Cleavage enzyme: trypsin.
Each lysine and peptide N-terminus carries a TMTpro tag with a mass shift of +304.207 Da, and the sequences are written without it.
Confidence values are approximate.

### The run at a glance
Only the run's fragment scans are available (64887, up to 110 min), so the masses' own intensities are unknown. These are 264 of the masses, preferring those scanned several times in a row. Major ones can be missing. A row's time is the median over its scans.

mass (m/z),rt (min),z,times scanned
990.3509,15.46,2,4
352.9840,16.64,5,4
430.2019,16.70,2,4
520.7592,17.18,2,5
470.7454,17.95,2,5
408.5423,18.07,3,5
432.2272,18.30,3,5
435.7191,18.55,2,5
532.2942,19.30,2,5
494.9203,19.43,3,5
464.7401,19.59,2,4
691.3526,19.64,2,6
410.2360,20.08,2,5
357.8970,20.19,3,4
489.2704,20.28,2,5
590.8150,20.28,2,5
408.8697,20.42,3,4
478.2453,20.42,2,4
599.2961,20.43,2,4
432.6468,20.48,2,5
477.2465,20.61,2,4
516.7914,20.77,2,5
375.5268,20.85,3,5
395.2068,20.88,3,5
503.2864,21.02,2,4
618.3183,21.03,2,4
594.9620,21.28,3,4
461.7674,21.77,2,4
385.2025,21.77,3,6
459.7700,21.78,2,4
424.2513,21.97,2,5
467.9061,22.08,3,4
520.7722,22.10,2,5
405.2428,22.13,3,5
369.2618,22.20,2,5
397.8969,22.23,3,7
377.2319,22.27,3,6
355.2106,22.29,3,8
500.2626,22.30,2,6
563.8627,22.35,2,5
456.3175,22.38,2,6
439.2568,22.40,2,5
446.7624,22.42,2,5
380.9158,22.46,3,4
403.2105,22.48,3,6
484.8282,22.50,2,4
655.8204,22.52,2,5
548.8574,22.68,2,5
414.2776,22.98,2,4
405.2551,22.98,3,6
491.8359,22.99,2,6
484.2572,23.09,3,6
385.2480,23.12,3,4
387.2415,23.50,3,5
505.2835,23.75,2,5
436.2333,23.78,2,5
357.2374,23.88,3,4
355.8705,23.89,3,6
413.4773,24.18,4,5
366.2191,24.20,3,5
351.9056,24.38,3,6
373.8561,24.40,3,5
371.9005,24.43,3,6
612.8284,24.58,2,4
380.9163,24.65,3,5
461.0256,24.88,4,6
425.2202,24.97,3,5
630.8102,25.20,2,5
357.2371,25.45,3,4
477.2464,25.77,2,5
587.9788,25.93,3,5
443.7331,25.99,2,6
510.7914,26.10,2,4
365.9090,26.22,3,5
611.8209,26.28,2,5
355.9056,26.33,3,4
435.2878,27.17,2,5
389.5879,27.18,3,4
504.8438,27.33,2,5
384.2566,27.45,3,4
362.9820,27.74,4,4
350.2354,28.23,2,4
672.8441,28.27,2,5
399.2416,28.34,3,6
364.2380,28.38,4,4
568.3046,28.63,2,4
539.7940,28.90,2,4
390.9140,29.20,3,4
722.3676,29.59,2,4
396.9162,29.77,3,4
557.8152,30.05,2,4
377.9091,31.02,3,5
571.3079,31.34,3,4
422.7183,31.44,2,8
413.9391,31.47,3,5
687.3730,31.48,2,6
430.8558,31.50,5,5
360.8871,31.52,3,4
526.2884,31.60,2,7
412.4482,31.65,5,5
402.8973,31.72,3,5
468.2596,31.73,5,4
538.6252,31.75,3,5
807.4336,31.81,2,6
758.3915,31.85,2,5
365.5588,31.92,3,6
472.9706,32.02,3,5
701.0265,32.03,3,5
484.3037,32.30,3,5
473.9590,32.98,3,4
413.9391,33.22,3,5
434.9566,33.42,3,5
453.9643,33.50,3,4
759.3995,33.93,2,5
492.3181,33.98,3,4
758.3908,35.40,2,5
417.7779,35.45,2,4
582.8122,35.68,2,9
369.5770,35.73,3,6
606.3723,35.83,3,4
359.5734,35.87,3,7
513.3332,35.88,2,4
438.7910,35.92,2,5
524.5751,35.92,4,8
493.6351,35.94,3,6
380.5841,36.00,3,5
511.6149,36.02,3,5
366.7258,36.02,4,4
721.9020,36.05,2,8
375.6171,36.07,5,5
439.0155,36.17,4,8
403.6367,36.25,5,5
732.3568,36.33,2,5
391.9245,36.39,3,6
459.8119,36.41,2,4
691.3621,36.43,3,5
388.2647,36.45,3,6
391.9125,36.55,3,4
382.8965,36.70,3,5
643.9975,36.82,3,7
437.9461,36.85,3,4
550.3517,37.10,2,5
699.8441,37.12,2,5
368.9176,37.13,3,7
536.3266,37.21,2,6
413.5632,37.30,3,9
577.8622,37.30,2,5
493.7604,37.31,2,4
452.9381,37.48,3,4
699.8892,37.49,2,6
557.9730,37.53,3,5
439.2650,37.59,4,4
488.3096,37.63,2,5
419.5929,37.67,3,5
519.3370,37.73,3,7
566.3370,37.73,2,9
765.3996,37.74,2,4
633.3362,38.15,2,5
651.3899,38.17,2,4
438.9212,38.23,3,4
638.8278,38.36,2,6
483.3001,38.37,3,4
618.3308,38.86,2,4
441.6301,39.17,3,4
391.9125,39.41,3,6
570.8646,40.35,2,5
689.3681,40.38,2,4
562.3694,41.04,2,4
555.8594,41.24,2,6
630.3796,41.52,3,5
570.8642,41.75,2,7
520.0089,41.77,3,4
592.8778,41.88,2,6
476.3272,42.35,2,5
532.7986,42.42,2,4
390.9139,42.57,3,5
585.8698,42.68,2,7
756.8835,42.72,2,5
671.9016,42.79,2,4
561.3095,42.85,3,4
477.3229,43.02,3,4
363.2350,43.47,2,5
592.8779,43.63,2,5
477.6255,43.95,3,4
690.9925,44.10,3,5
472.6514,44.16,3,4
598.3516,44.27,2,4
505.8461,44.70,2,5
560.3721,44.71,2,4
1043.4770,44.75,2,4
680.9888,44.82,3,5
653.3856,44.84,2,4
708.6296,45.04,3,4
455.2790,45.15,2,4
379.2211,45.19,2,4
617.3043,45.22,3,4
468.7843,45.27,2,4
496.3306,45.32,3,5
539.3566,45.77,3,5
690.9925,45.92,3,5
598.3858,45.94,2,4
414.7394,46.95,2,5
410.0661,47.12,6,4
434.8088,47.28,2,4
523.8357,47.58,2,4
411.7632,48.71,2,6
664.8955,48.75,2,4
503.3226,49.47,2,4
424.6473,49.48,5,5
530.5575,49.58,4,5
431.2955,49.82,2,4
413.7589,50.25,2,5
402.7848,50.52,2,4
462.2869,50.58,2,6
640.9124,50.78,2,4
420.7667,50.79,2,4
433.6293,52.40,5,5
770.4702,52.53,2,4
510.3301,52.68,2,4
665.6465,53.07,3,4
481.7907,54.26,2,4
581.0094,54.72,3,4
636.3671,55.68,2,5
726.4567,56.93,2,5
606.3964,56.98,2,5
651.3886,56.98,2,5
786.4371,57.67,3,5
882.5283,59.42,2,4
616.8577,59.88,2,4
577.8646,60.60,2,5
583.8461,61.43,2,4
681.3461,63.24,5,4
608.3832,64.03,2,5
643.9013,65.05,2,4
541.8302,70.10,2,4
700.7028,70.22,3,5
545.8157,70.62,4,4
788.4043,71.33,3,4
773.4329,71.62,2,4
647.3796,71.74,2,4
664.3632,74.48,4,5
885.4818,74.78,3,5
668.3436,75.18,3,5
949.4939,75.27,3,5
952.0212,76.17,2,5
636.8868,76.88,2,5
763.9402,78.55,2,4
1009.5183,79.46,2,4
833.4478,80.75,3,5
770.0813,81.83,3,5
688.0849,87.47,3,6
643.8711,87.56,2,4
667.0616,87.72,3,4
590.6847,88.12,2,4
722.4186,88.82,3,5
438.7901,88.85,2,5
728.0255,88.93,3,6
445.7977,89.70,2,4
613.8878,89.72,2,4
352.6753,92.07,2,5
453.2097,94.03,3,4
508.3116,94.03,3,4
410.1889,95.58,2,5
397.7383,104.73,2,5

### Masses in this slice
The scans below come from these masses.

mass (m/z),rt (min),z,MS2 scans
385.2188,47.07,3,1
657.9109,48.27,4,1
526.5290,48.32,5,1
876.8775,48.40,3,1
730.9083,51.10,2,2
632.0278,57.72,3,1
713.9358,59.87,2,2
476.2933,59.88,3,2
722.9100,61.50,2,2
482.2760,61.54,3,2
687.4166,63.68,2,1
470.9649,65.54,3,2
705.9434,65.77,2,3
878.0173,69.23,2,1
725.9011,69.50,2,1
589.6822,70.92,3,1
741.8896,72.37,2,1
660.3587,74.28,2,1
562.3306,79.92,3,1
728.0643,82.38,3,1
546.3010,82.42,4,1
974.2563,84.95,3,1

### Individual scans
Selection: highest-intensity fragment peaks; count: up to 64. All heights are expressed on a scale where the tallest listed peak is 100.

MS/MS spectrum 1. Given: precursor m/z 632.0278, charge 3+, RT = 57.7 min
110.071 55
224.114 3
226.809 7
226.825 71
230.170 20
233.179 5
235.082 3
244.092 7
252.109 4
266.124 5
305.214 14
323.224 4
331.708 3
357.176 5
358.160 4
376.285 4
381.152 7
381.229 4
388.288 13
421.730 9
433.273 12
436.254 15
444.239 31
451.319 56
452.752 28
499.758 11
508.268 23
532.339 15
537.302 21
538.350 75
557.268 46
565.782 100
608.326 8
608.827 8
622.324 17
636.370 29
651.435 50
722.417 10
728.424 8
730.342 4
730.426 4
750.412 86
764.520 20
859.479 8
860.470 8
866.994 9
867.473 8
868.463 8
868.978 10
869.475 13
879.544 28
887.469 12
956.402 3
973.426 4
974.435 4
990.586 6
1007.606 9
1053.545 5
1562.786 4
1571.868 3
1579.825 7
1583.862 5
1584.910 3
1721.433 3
Marked peaks:
  451.319 y1+
  538.350 y2+
  651.435 y3+
  764.520 y4+
  879.544 y5+
  1007.606 y6+
  436.254 b1+
  537.302 b2+
  636.370 b3+
  750.412 b4+
  887.469 b5+
  444.239 b5++
  508.268 b6++
  565.782 b7++
  622.324 b8++
  990.586 y6-NH3+
  499.758 b6-NH3++
  557.268 b7-NH3++
  722.417 a4+
  859.479 a5+
  224.114 int. NH-CO
  244.092 int. QD
  252.109 int. NH
  266.124 int. HQ
  357.176 int. QDL
  381.152 int. HQD
  110.071 imm(H)
  305.214 tag ion
Top candidate: MTVNHQDLLSK
Estimated probability: 99%

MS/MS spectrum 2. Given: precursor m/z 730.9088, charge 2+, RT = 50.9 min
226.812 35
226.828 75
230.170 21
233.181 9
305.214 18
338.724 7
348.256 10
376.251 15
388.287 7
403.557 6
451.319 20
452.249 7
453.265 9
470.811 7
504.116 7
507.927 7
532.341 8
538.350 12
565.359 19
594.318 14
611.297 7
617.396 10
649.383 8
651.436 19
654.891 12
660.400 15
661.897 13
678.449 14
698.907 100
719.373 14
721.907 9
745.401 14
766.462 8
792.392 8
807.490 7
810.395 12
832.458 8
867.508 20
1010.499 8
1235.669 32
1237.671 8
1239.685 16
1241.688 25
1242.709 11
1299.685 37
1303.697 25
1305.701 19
Marked peaks:
  451.319 y1+
  565.359 y2+
  678.449 y3+
  807.490 y4+
  452.249 b1+
  1010.499 b6+
  719.373 b4-CH4SO+
  832.458 b5-CH4SO+
  698.907 p-CH4SO++
  721.907 p-H2O++
  305.214 tag ion
Top candidate: M[Oxidation]MAEINK
Estimated probability: 90%

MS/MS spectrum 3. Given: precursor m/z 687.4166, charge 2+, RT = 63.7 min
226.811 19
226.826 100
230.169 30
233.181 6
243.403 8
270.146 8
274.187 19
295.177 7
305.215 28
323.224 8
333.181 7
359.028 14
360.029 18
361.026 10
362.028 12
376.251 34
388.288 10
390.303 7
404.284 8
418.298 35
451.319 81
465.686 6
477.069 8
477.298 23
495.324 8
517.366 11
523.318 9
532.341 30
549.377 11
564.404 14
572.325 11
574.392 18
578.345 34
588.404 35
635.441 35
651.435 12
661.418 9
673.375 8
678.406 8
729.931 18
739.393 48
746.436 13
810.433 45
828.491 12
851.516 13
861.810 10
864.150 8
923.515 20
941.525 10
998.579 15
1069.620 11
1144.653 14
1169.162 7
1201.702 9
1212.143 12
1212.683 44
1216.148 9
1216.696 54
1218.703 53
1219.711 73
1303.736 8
Marked peaks:
  451.319 y1+
  564.404 y2+
  635.441 y3+
  851.516 y5+
  998.579 y6+
  376.251 b1+
  523.318 b2+
  739.393 b4+
  810.433 b5+
  923.515 b6+
  495.324 a2+
  678.406 p-H2O++
  305.215 tag ion
Top candidate: AFTDAIK
Estimated probability: 95%

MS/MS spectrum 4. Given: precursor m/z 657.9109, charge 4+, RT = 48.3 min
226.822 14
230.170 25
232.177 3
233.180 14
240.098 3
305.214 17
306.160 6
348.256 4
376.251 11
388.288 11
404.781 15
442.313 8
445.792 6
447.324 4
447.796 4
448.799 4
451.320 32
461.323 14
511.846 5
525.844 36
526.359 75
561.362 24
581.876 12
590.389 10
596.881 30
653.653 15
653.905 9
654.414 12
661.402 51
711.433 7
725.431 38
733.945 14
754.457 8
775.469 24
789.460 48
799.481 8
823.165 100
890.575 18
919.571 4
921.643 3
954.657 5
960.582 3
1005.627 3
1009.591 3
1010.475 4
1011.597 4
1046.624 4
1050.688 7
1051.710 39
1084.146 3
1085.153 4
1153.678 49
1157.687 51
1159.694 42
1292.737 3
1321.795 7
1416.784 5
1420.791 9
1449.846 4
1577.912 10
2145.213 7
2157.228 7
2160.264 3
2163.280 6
Marked peaks:
  451.320 y1+
  442.313 y2++
  954.657 y3+
  1051.710 y4+
  526.359 y4++
  590.389 y5++
  654.414 y6++
  754.457 y8++
  376.251 b1+
  404.781 b2++
  921.643 b3+
  461.323 b3++
  1050.688 b4+
  525.844 b4++
  561.362 b5++
  596.881 b6++
  1321.795 b7+
  661.402 b7++
  1449.846 b8+
  725.431 b8++
  1577.912 b9+
  789.460 b9++
  581.876 y5-NH3++
  348.256 a1+
  653.653 p-NH3++++
  305.214 tag ion
  653.905 p-NH3++++ M+1
Top candidate: AKIEAAEQQPAKK
Estimated probability: 99%

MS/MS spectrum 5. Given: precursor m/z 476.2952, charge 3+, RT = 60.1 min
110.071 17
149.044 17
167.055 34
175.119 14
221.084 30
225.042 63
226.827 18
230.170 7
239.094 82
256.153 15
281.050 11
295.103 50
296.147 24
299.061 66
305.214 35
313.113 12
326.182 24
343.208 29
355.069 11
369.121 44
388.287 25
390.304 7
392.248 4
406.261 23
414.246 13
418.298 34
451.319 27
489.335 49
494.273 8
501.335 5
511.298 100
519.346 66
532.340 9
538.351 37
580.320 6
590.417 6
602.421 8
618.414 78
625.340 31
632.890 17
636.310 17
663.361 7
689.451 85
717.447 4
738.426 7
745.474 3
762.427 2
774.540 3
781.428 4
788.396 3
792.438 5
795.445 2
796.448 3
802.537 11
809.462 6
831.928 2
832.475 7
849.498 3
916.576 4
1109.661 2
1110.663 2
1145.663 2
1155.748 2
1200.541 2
Marked peaks:
  175.119 y1+
  343.208 y3+
  414.246 y4+
  511.298 y5+
  256.153 y5++
  625.340 y6+
  738.426 y7+
  809.462 y8+
  406.261 b1+
  519.346 b2+
  618.414 b3+
  689.451 b4+
  802.537 b5+
  916.576 b6+
  326.182 y3-NH3+
  494.273 y5-NH3+
  792.438 y8-NH3+
  501.335 b2-H2O+
  590.417 a3+
  774.540 a5+
  305.214 tag ion
Top candidate: TIVALNPAPAR
Estimated probability: 99%

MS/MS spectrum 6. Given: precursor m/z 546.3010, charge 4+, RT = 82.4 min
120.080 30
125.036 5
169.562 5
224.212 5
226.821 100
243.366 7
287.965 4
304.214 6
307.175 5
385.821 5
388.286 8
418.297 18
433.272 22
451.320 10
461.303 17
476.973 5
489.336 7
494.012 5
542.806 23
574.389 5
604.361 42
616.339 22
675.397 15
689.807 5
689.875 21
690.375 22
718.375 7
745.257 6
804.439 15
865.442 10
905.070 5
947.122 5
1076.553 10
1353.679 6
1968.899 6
Marked peaks:
  451.320 y1+
  304.214 y2++
  542.806 y6++
  616.339 y7++
  689.875 y8++
  418.297 b1+
  489.336 b2+
  604.361 b3+
  675.397 b4+
  804.439 b5+
  120.080 imm(F)
  690.375 y8++ M+1
Top candidate: LADAEFFFNTDRK
Estimated probability: 99%

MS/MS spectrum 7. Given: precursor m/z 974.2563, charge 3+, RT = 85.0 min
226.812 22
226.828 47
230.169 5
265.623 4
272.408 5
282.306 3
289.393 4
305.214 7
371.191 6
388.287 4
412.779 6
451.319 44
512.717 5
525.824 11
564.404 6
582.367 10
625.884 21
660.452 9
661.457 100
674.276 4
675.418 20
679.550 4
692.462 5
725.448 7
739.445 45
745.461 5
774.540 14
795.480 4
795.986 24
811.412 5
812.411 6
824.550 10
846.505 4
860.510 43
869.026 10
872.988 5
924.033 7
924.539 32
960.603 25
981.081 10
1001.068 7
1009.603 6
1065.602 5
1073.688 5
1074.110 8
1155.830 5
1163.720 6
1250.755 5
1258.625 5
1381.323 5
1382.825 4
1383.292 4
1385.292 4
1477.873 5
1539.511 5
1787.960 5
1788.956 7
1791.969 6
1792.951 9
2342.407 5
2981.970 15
Marked peaks:
  451.319 y1+
  564.404 y2+
  661.457 y3+
  774.540 y4+
  960.603 y6+
  1073.688 y7+
  824.550 b2+
  412.779 b2++
  525.824 b4++
  1163.720 b5+
  582.367 b5++
  1250.755 b6+
  625.884 b6++
  675.418 b7++
  1477.873 b8+
  739.445 b8++
  795.986 b9++
  860.510 b10++
  924.539 b11++
  981.081 b12++
  1074.110 b14++
  1065.602 b14-NH3++
  371.191 int. QLE
  305.214 tag ion
Top candidate: SKPELSVQLEQLGELPIK
Estimated probability: 99%

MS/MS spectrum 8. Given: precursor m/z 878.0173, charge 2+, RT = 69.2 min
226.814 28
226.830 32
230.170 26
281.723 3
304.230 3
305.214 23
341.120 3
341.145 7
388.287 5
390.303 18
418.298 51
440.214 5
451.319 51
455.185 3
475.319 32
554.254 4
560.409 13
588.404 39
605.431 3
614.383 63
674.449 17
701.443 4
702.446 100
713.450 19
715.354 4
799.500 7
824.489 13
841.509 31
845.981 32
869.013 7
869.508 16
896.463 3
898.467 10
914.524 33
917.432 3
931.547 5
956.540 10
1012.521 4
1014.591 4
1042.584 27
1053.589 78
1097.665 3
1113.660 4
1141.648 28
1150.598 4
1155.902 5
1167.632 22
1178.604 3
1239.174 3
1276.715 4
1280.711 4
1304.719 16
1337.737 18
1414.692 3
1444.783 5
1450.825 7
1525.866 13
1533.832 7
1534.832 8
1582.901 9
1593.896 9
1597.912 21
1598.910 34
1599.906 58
Marked peaks:
  451.319 y1+
  614.383 y2+
  713.450 y3+
  841.509 y4+
  956.540 y5+
  1053.589 y6+
  1167.632 y7+
  1280.711 y8+
  1337.737 y9+
  418.298 b1+
  475.319 b2+
  588.404 b3+
  702.446 b4+
  799.500 b5+
  914.524 b6+
  1042.584 b7+
  1141.648 b8+
  1304.719 b9+
  824.489 y4-NH3+
  1150.598 y7-NH3+
  390.303 a1+
  560.409 a3+
  674.449 a4+
  1014.591 a7+
  1113.660 a8+
  1276.715 a9+
  869.013 p-H2O++
  869.508 p-NH3++
  341.145 int. PDQ
  440.214 int. LNPD
  455.185 int. NPDQ
  305.214 tag ion
Top candidate: LGLNPDQVYK
Estimated probability: 99%

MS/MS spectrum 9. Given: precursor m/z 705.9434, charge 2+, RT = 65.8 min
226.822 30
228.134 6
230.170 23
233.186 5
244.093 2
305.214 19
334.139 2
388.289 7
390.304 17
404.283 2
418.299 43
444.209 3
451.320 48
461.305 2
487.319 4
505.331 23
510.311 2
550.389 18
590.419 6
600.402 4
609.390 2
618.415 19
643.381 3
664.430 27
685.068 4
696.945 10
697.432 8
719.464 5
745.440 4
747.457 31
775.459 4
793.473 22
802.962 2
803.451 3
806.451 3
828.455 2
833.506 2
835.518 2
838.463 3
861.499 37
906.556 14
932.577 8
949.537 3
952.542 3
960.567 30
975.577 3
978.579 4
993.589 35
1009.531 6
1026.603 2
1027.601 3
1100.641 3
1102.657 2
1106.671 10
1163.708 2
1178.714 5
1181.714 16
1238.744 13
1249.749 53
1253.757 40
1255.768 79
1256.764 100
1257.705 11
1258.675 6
Marked peaks:
  451.320 y1+
  550.389 y2+
  664.430 y3+
  793.473 y4+
  906.556 y5+
  993.589 y6+
  418.299 b1+
  505.331 b2+
  618.415 b3+
  747.457 b4+
  861.499 b5+
  960.567 b6+
  775.459 y4-H2O+
  975.577 y6-H2O+
  487.319 b2-H2O+
  600.402 b3-H2O+
  390.304 a1+
  590.419 a3+
  719.464 a4+
  833.506 a5+
  932.577 a6+
  696.945 p-H2O++
  697.432 p-NH3++
  244.093 int. EN
  444.209 int. SLEN
  305.214 tag ion
Top candidate: LSLENVK
Estimated probability: 99%

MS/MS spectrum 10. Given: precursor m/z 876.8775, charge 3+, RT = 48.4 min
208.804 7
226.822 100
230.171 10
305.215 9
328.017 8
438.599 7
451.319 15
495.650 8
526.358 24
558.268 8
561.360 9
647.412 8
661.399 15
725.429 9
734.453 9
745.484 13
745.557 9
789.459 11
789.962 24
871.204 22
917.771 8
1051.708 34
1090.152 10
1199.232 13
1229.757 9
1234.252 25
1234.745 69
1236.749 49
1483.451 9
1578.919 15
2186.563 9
Same neutral mass as scan 4, at another charge and at about the same time. Shared peaks include that scan's b5++, b7++, b8++, b9++, y1+, y4+ and y4++.
Marked peaks:
  451.319 y1+
  1051.708 y4+
  526.358 y4++
  561.360 b5++
  661.399 b7++
  725.429 b8++
  789.459 b9++
  871.204 p-NH3+++
  305.215 tag ion
Top candidate: AKIEAAEQQPAKK
Estimated probability: 99%

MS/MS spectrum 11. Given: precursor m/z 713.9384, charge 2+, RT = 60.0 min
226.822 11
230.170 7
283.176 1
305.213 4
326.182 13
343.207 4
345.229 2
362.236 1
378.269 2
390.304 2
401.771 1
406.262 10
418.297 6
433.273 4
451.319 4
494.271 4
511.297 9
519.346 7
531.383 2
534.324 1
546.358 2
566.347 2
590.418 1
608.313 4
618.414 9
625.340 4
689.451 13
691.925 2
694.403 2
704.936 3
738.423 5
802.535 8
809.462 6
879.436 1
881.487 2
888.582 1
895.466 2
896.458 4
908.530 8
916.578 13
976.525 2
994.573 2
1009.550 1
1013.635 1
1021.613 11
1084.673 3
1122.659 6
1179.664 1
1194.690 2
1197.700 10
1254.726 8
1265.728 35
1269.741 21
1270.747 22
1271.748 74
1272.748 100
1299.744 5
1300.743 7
The same neutral mass as scan 5, in a different charge state and at about the same time. Recurring here: scan 5's b4+, b5+, b6+, y3+, y5+, y6+, y7+ and y8+.
Marked peaks:
  343.207 y3+
  511.297 y5+
  625.340 y6+
  738.423 y7+
  809.462 y8+
  908.530 y9+
  1021.613 y10+
  406.262 b1+
  519.346 b2+
  618.414 b3+
  689.451 b4+
  802.535 b5+
  916.578 b6+
  1013.635 b7+
  1084.673 b8+
  326.182 y3-NH3+
  494.271 y5-NH3+
  608.313 y6-NH3+
  378.269 a1+
  590.418 a3+
  888.582 a6+
  704.936 p-H2O++
  305.213 tag ion
Top candidate: TIVALNPAPAR
Estimated probability: 99%

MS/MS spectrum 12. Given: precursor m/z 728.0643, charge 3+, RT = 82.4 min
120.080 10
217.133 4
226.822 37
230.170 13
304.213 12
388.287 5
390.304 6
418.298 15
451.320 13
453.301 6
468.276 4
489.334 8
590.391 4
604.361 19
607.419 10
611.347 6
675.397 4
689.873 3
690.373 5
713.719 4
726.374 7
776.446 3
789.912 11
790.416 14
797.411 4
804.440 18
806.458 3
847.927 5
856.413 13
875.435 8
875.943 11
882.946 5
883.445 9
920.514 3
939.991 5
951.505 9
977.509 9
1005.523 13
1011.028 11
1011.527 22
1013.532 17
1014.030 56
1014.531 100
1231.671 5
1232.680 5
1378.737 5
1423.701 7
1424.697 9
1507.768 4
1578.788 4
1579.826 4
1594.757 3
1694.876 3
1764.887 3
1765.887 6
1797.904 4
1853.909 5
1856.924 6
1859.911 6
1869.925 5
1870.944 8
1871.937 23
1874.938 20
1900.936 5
Same neutral mass as scan 6, at another charge and at about the same time. Recurring here: that scan's b1+, b2+, b3+, b4+, b5+, y1+, y2++ and y8++.
Marked peaks:
  451.320 y1+
  607.419 y2+
  304.213 y2++
  1231.671 y7+
  1378.737 y8+
  689.873 y8++
  1507.768 y9+
  789.912 y10++
  1764.887 y12+
  882.946 y12++
  418.298 b1+
  489.334 b2+
  604.361 b3+
  675.397 b4+
  804.440 b5+
  951.505 b6+
  590.391 y2-NH3+
  920.514 y5-NH3+
  390.304 a1+
  776.446 a5+
  120.080 imm(F)
  690.373 y8++ M+1
  790.416 y10++ M+1
  883.445 y12++ M+1
  1232.680 y7+ M+1
  1765.887 y12+ M+1
Top candidate: LADAEFFFNTDRK
Estimated probability: 99%

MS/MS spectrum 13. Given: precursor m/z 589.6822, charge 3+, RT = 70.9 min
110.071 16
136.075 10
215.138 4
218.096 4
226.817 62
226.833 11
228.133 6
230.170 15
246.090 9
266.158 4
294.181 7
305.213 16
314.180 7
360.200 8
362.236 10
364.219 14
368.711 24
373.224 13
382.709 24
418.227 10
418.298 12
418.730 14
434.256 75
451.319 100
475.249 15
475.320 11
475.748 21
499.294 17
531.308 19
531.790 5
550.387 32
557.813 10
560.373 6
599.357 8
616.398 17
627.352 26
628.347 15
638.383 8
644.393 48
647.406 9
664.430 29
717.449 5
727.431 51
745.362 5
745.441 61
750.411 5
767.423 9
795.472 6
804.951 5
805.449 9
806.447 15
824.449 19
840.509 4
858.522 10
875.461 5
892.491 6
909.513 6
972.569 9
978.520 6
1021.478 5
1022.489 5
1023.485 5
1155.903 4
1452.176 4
Marked peaks:
  451.319 y1+
  550.387 y2+
  664.430 y3+
  795.472 y4+
  909.513 y5+
  434.256 b1+
  531.308 b2+
  644.393 b3+
  745.441 b4+
  858.522 b5+
  972.569 b6+
  647.406 y3-NH3+
  892.491 y5-NH3+
  727.431 b4-H2O+
  840.509 b5-H2O+
  616.398 a3+
  717.449 a4+
  215.138 int. IT
  218.096 int. NM-CO
  228.133 int. IN
  246.090 int. NM
  305.213 tag ion
Top candidate: EPITINMNVK
Estimated probability: 99%

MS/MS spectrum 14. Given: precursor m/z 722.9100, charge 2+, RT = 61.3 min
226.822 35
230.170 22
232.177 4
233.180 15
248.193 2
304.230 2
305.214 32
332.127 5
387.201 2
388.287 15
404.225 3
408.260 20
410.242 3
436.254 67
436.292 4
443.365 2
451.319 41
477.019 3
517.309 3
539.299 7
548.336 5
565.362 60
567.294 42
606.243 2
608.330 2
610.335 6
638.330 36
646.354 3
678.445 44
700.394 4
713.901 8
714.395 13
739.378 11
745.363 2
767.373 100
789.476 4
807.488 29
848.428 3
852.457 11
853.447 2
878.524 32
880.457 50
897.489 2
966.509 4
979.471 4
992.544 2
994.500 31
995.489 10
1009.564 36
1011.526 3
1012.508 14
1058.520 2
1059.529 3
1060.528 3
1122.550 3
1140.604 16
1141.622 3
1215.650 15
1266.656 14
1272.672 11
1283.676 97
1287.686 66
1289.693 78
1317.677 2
Against scan 2, this peptide measures about 16.00 Da lighter. Recurring here: that scan's y1+, y2+, y3+ and y4+. Moved by the same mass: scan 2's b1+ to 436.254, b6+ to 994.500.
Marked peaks:
  451.319 y1+
  565.362 y2+
  678.445 y3+
  807.488 y4+
  878.524 y5+
  1009.564 y6+
  436.254 b1+
  567.294 b2+
  638.330 b3+
  767.373 b4+
  880.457 b5+
  994.500 b6+
  548.336 y2-NH3+
  789.476 y4-H2O+
  992.544 y6-NH3+
  408.260 a1+
  539.299 a2+
  610.335 a3+
  739.378 a4+
  852.457 a5+
  966.509 a6+
  713.901 p-H2O++
  714.395 p-NH3++
  332.127 int. MAE
  305.214 tag ion
Top candidate: MMAEINK
Estimated probability: 99%

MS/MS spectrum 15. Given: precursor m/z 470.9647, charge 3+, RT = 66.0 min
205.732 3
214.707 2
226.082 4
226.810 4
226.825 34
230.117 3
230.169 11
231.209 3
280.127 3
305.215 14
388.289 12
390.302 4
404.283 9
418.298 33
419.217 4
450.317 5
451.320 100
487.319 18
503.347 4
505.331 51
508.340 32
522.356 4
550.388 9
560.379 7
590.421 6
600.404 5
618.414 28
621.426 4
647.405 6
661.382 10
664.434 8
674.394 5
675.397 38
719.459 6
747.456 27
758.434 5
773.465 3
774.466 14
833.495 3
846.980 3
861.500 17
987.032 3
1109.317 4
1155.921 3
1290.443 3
The same neutral mass as scan 9, at another charge and at about the same time. Recurring here: that scan's b1+, b2+, b3+, b4+, b5+, y1+, y2+ and y3+.
Marked peaks:
  451.320 y1+
  550.388 y2+
  664.434 y3+
  418.298 b1+
  505.331 b2+
  618.414 b3+
  747.456 b4+
  861.500 b5+
  647.405 y3-NH3+
  487.319 b2-H2O+
  600.404 b3-H2O+
  390.302 a1+
  590.421 a3+
  719.459 a4+
  305.215 tag ion
Top candidate: LSLENVK
Estimated probability: 99%

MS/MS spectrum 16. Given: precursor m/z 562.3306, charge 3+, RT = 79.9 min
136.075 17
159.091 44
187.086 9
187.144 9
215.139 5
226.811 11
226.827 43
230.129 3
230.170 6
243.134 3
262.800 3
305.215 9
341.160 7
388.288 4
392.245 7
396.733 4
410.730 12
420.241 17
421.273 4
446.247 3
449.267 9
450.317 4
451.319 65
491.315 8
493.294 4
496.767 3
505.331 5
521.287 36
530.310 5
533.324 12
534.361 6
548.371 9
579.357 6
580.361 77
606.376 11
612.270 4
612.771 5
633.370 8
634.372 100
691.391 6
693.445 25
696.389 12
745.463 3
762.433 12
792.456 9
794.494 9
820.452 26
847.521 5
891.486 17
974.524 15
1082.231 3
Marked peaks:
  451.319 y1+
  580.361 y2+
  693.445 y3+
  794.494 y4+
  392.245 b1+
  521.287 b2+
  634.372 b3+
  820.452 b4+
  891.486 b5+
  847.521 y5-H2O+
  974.524 b6-H2O+
  493.294 a2+
  606.376 a3+
  792.456 a4+
  187.144 int. TL-CO
  215.139 int. TL
  243.134 int. EL
  159.091 imm(W)
  305.215 tag ion
Top candidate: SELWATLEK
Estimated probability: 99%

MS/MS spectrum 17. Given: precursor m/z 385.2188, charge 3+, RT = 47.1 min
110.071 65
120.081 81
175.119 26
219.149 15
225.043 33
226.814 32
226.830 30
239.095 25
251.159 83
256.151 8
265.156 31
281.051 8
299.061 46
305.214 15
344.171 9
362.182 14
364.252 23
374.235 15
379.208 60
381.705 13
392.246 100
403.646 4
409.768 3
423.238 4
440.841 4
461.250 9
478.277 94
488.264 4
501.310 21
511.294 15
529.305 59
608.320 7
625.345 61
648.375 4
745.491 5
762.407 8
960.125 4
Marked peaks:
  175.119 y1+
  379.208 y3+
  478.277 y4+
  625.345 y5+
  762.407 y6+
  381.705 y6++
  392.246 b1+
  529.305 b2+
  265.156 b2++
  362.182 y3-NH3+
  461.250 y4-NH3+
  608.320 y5-NH3+
  511.294 b2-H2O+
  256.151 b2-H2O++
  364.252 a1+
  501.310 a2+
  648.375 a3+
  110.071 imm(H)
  120.081 imm(F)
  305.214 tag ion
Top candidate: SHFVGFR
Estimated probability: 99%

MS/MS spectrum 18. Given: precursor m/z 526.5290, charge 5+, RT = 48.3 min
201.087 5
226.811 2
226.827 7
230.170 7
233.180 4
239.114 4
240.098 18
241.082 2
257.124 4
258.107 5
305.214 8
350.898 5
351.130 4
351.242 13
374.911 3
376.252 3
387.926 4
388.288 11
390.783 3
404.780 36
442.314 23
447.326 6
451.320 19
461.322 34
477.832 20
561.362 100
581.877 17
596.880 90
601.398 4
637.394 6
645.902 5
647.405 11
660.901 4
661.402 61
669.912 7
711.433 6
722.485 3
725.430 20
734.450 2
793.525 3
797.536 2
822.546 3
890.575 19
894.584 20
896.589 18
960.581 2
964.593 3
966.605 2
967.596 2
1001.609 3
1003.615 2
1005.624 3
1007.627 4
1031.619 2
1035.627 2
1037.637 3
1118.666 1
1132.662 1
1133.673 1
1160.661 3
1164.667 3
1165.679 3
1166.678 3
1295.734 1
The same neutral mass as scan 10, at another charge and at about the same time. The peaks in common include that scan's b5++, b7++, b8++ and y1+.
Marked peaks:
  451.320 y1+
  442.314 y2++
  477.832 y3++
  351.242 y4+++
  376.252 b1+
  404.780 b2++
  461.322 b3++
  561.362 b5++
  596.880 b6++
  661.402 b7++
  725.430 b8++
  581.877 y5-NH3++
  645.902 y6-NH3++
  1118.666 y12-NH3++
  201.087 int. EA
  240.098 int. EQ-H2O
  257.124 int. QQ
  258.107 int. EQ
  601.398 int. PAK
  305.214 tag ion
Top candidate: AKIEAAEQQPAKK
Estimated probability: 99%

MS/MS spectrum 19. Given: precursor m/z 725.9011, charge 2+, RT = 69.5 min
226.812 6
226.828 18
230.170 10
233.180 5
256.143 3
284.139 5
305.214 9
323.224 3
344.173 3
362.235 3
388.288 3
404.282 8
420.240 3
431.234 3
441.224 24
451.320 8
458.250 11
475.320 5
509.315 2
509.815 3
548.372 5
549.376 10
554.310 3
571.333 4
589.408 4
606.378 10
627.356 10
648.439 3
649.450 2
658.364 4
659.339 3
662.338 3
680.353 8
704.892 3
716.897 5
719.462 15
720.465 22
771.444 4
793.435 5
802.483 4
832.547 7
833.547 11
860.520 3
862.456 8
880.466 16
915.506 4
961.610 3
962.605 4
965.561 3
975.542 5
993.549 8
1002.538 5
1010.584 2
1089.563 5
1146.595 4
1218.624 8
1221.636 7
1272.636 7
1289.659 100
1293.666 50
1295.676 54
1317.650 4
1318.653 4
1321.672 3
Marked peaks:
  458.250 y3+
  571.333 y4+
  658.364 y5+
  771.444 y6+
  915.506 y8+
  1002.538 y9+
  1089.563 y10+
  362.235 b1+
  680.353 b5+
  793.435 b6+
  880.466 b7+
  993.549 b8+
  344.173 y2-NH3+
  441.224 y3-NH3+
  554.310 y4-NH3+
  662.338 b5-H2O+
  862.456 b7-H2O+
  975.542 b8-H2O+
  965.561 a8+
  716.897 p-H2O++
  305.214 tag ion
Top candidate: GSSGSLSLPWR
Estimated probability: 99%

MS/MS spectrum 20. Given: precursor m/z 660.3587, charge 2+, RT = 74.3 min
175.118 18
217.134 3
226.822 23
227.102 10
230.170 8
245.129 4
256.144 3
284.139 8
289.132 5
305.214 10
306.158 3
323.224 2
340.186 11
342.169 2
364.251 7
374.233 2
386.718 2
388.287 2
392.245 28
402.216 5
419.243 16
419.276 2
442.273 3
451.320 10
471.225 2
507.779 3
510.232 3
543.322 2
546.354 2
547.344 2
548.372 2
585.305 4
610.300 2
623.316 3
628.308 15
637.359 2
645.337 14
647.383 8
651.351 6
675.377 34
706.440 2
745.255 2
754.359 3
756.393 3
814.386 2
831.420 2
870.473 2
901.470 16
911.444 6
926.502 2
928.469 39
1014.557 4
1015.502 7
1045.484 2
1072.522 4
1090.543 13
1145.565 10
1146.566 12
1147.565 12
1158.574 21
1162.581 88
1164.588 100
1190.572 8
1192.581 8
Marked peaks:
  175.118 y1+
  306.158 y2+
  419.243 y3+
  645.337 y5+
  831.420 y6+
  928.469 y7+
  392.245 b1+
  675.377 b3+
  901.470 b5+
  1014.557 b6+
  289.132 y2-NH3+
  402.216 y3-NH3+
  628.308 y5-NH3+
  814.386 y6-NH3+
  911.444 y7-NH3+
  364.251 a1+
  647.383 a3+
  651.351 p-H2O++
  340.186 int. PEL
  471.225 int. PELM
  510.232 int. PWPE
  623.316 int. PWPEL
  754.359 int. PWPELM
  305.214 tag ion
Top candidate: SPWPELMR
Estimated probability: 99%

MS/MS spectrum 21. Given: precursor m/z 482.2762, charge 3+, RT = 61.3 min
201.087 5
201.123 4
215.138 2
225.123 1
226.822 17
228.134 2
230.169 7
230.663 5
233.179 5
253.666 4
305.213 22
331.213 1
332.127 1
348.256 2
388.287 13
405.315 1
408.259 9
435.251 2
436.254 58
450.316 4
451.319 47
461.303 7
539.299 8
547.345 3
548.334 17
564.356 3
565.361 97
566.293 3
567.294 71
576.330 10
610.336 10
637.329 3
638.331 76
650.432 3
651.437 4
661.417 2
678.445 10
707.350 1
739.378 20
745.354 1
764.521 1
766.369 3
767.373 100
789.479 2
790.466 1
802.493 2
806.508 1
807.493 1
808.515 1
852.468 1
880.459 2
Same neutral mass as scan 14, at another charge and at about the same time. Shared peaks include that scan's b2+, b3+, b4+, b5+, y1+, y2+, y3+ and y4+.
Marked peaks:
  451.319 y1+
  565.361 y2+
  678.445 y3+
  807.493 y4+
  436.254 b1+
  567.294 b2+
  638.331 b3+
  767.373 b4+
  880.459 b5+
  548.334 y2-NH3+
  661.417 y3-NH3+
  331.213 y3-NH3++
  789.479 y4-H2O+
  790.466 y4-NH3+
  408.259 a1+
  539.299 a2+
  610.336 a3+
  739.378 a4+
  852.468 a5+
  201.087 int. AE
  228.134 int. IN
  332.127 int. MAE
  305.213 tag ion
Top candidate: MMAEINK
Estimated probability: 99%

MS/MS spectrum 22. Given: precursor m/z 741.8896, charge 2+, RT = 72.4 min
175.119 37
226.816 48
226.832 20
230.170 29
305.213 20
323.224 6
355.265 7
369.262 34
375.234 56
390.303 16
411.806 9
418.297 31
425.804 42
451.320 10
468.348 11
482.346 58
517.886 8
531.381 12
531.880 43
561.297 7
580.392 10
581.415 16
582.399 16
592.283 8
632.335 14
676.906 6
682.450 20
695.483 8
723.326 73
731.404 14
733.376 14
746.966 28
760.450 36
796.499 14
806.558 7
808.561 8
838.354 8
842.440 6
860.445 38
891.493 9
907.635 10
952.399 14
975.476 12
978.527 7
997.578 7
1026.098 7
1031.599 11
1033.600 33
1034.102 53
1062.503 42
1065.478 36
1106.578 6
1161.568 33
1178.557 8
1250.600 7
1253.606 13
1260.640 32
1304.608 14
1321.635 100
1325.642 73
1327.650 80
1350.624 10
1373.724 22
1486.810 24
Marked peaks:
  175.119 y1+
  592.283 y5+
  723.326 y6+
  838.354 y7+
  952.399 y8+
  1065.478 y9+
  418.297 b1+
  531.381 b2+
  760.450 b4+
  891.493 b5+
  978.527 b6+
  1106.578 b7+
  390.303 a1+
  733.376 p-NH3++
  305.213 tag ion
Top candidate: ILNDMSQMAR
Estimated probability: 99%

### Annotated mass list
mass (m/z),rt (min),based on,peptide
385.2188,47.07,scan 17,SHFVGFR
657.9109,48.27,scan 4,AKIEAAEQQPAKK
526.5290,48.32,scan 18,AKIEAAEQQPAKK
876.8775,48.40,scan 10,AKIEAAEQQPAKK
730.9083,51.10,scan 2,M[Oxidation]MAEINK
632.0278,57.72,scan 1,MTVNHQDLLSK
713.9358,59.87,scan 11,TIVALNPAPAR
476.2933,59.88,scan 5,TIVALNPAPAR
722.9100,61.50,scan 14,MMAEINK
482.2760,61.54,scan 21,MMAEINK
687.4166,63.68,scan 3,AFTDAIK
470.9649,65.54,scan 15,LSLENVK
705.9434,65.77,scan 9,LSLENVK
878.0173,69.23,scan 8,LGLNPDQVYK
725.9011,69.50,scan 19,GSSGSLSLPWR
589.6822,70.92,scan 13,EPITINMNVK
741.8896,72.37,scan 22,ILNDMSQMAR
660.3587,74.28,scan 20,SPWPELMR
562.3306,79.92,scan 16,SELWATLEK
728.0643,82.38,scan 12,LADAEFFFNTDRK
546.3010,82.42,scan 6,LADAEFFFNTDRK
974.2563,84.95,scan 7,SKPELSVQLEQLGELPIK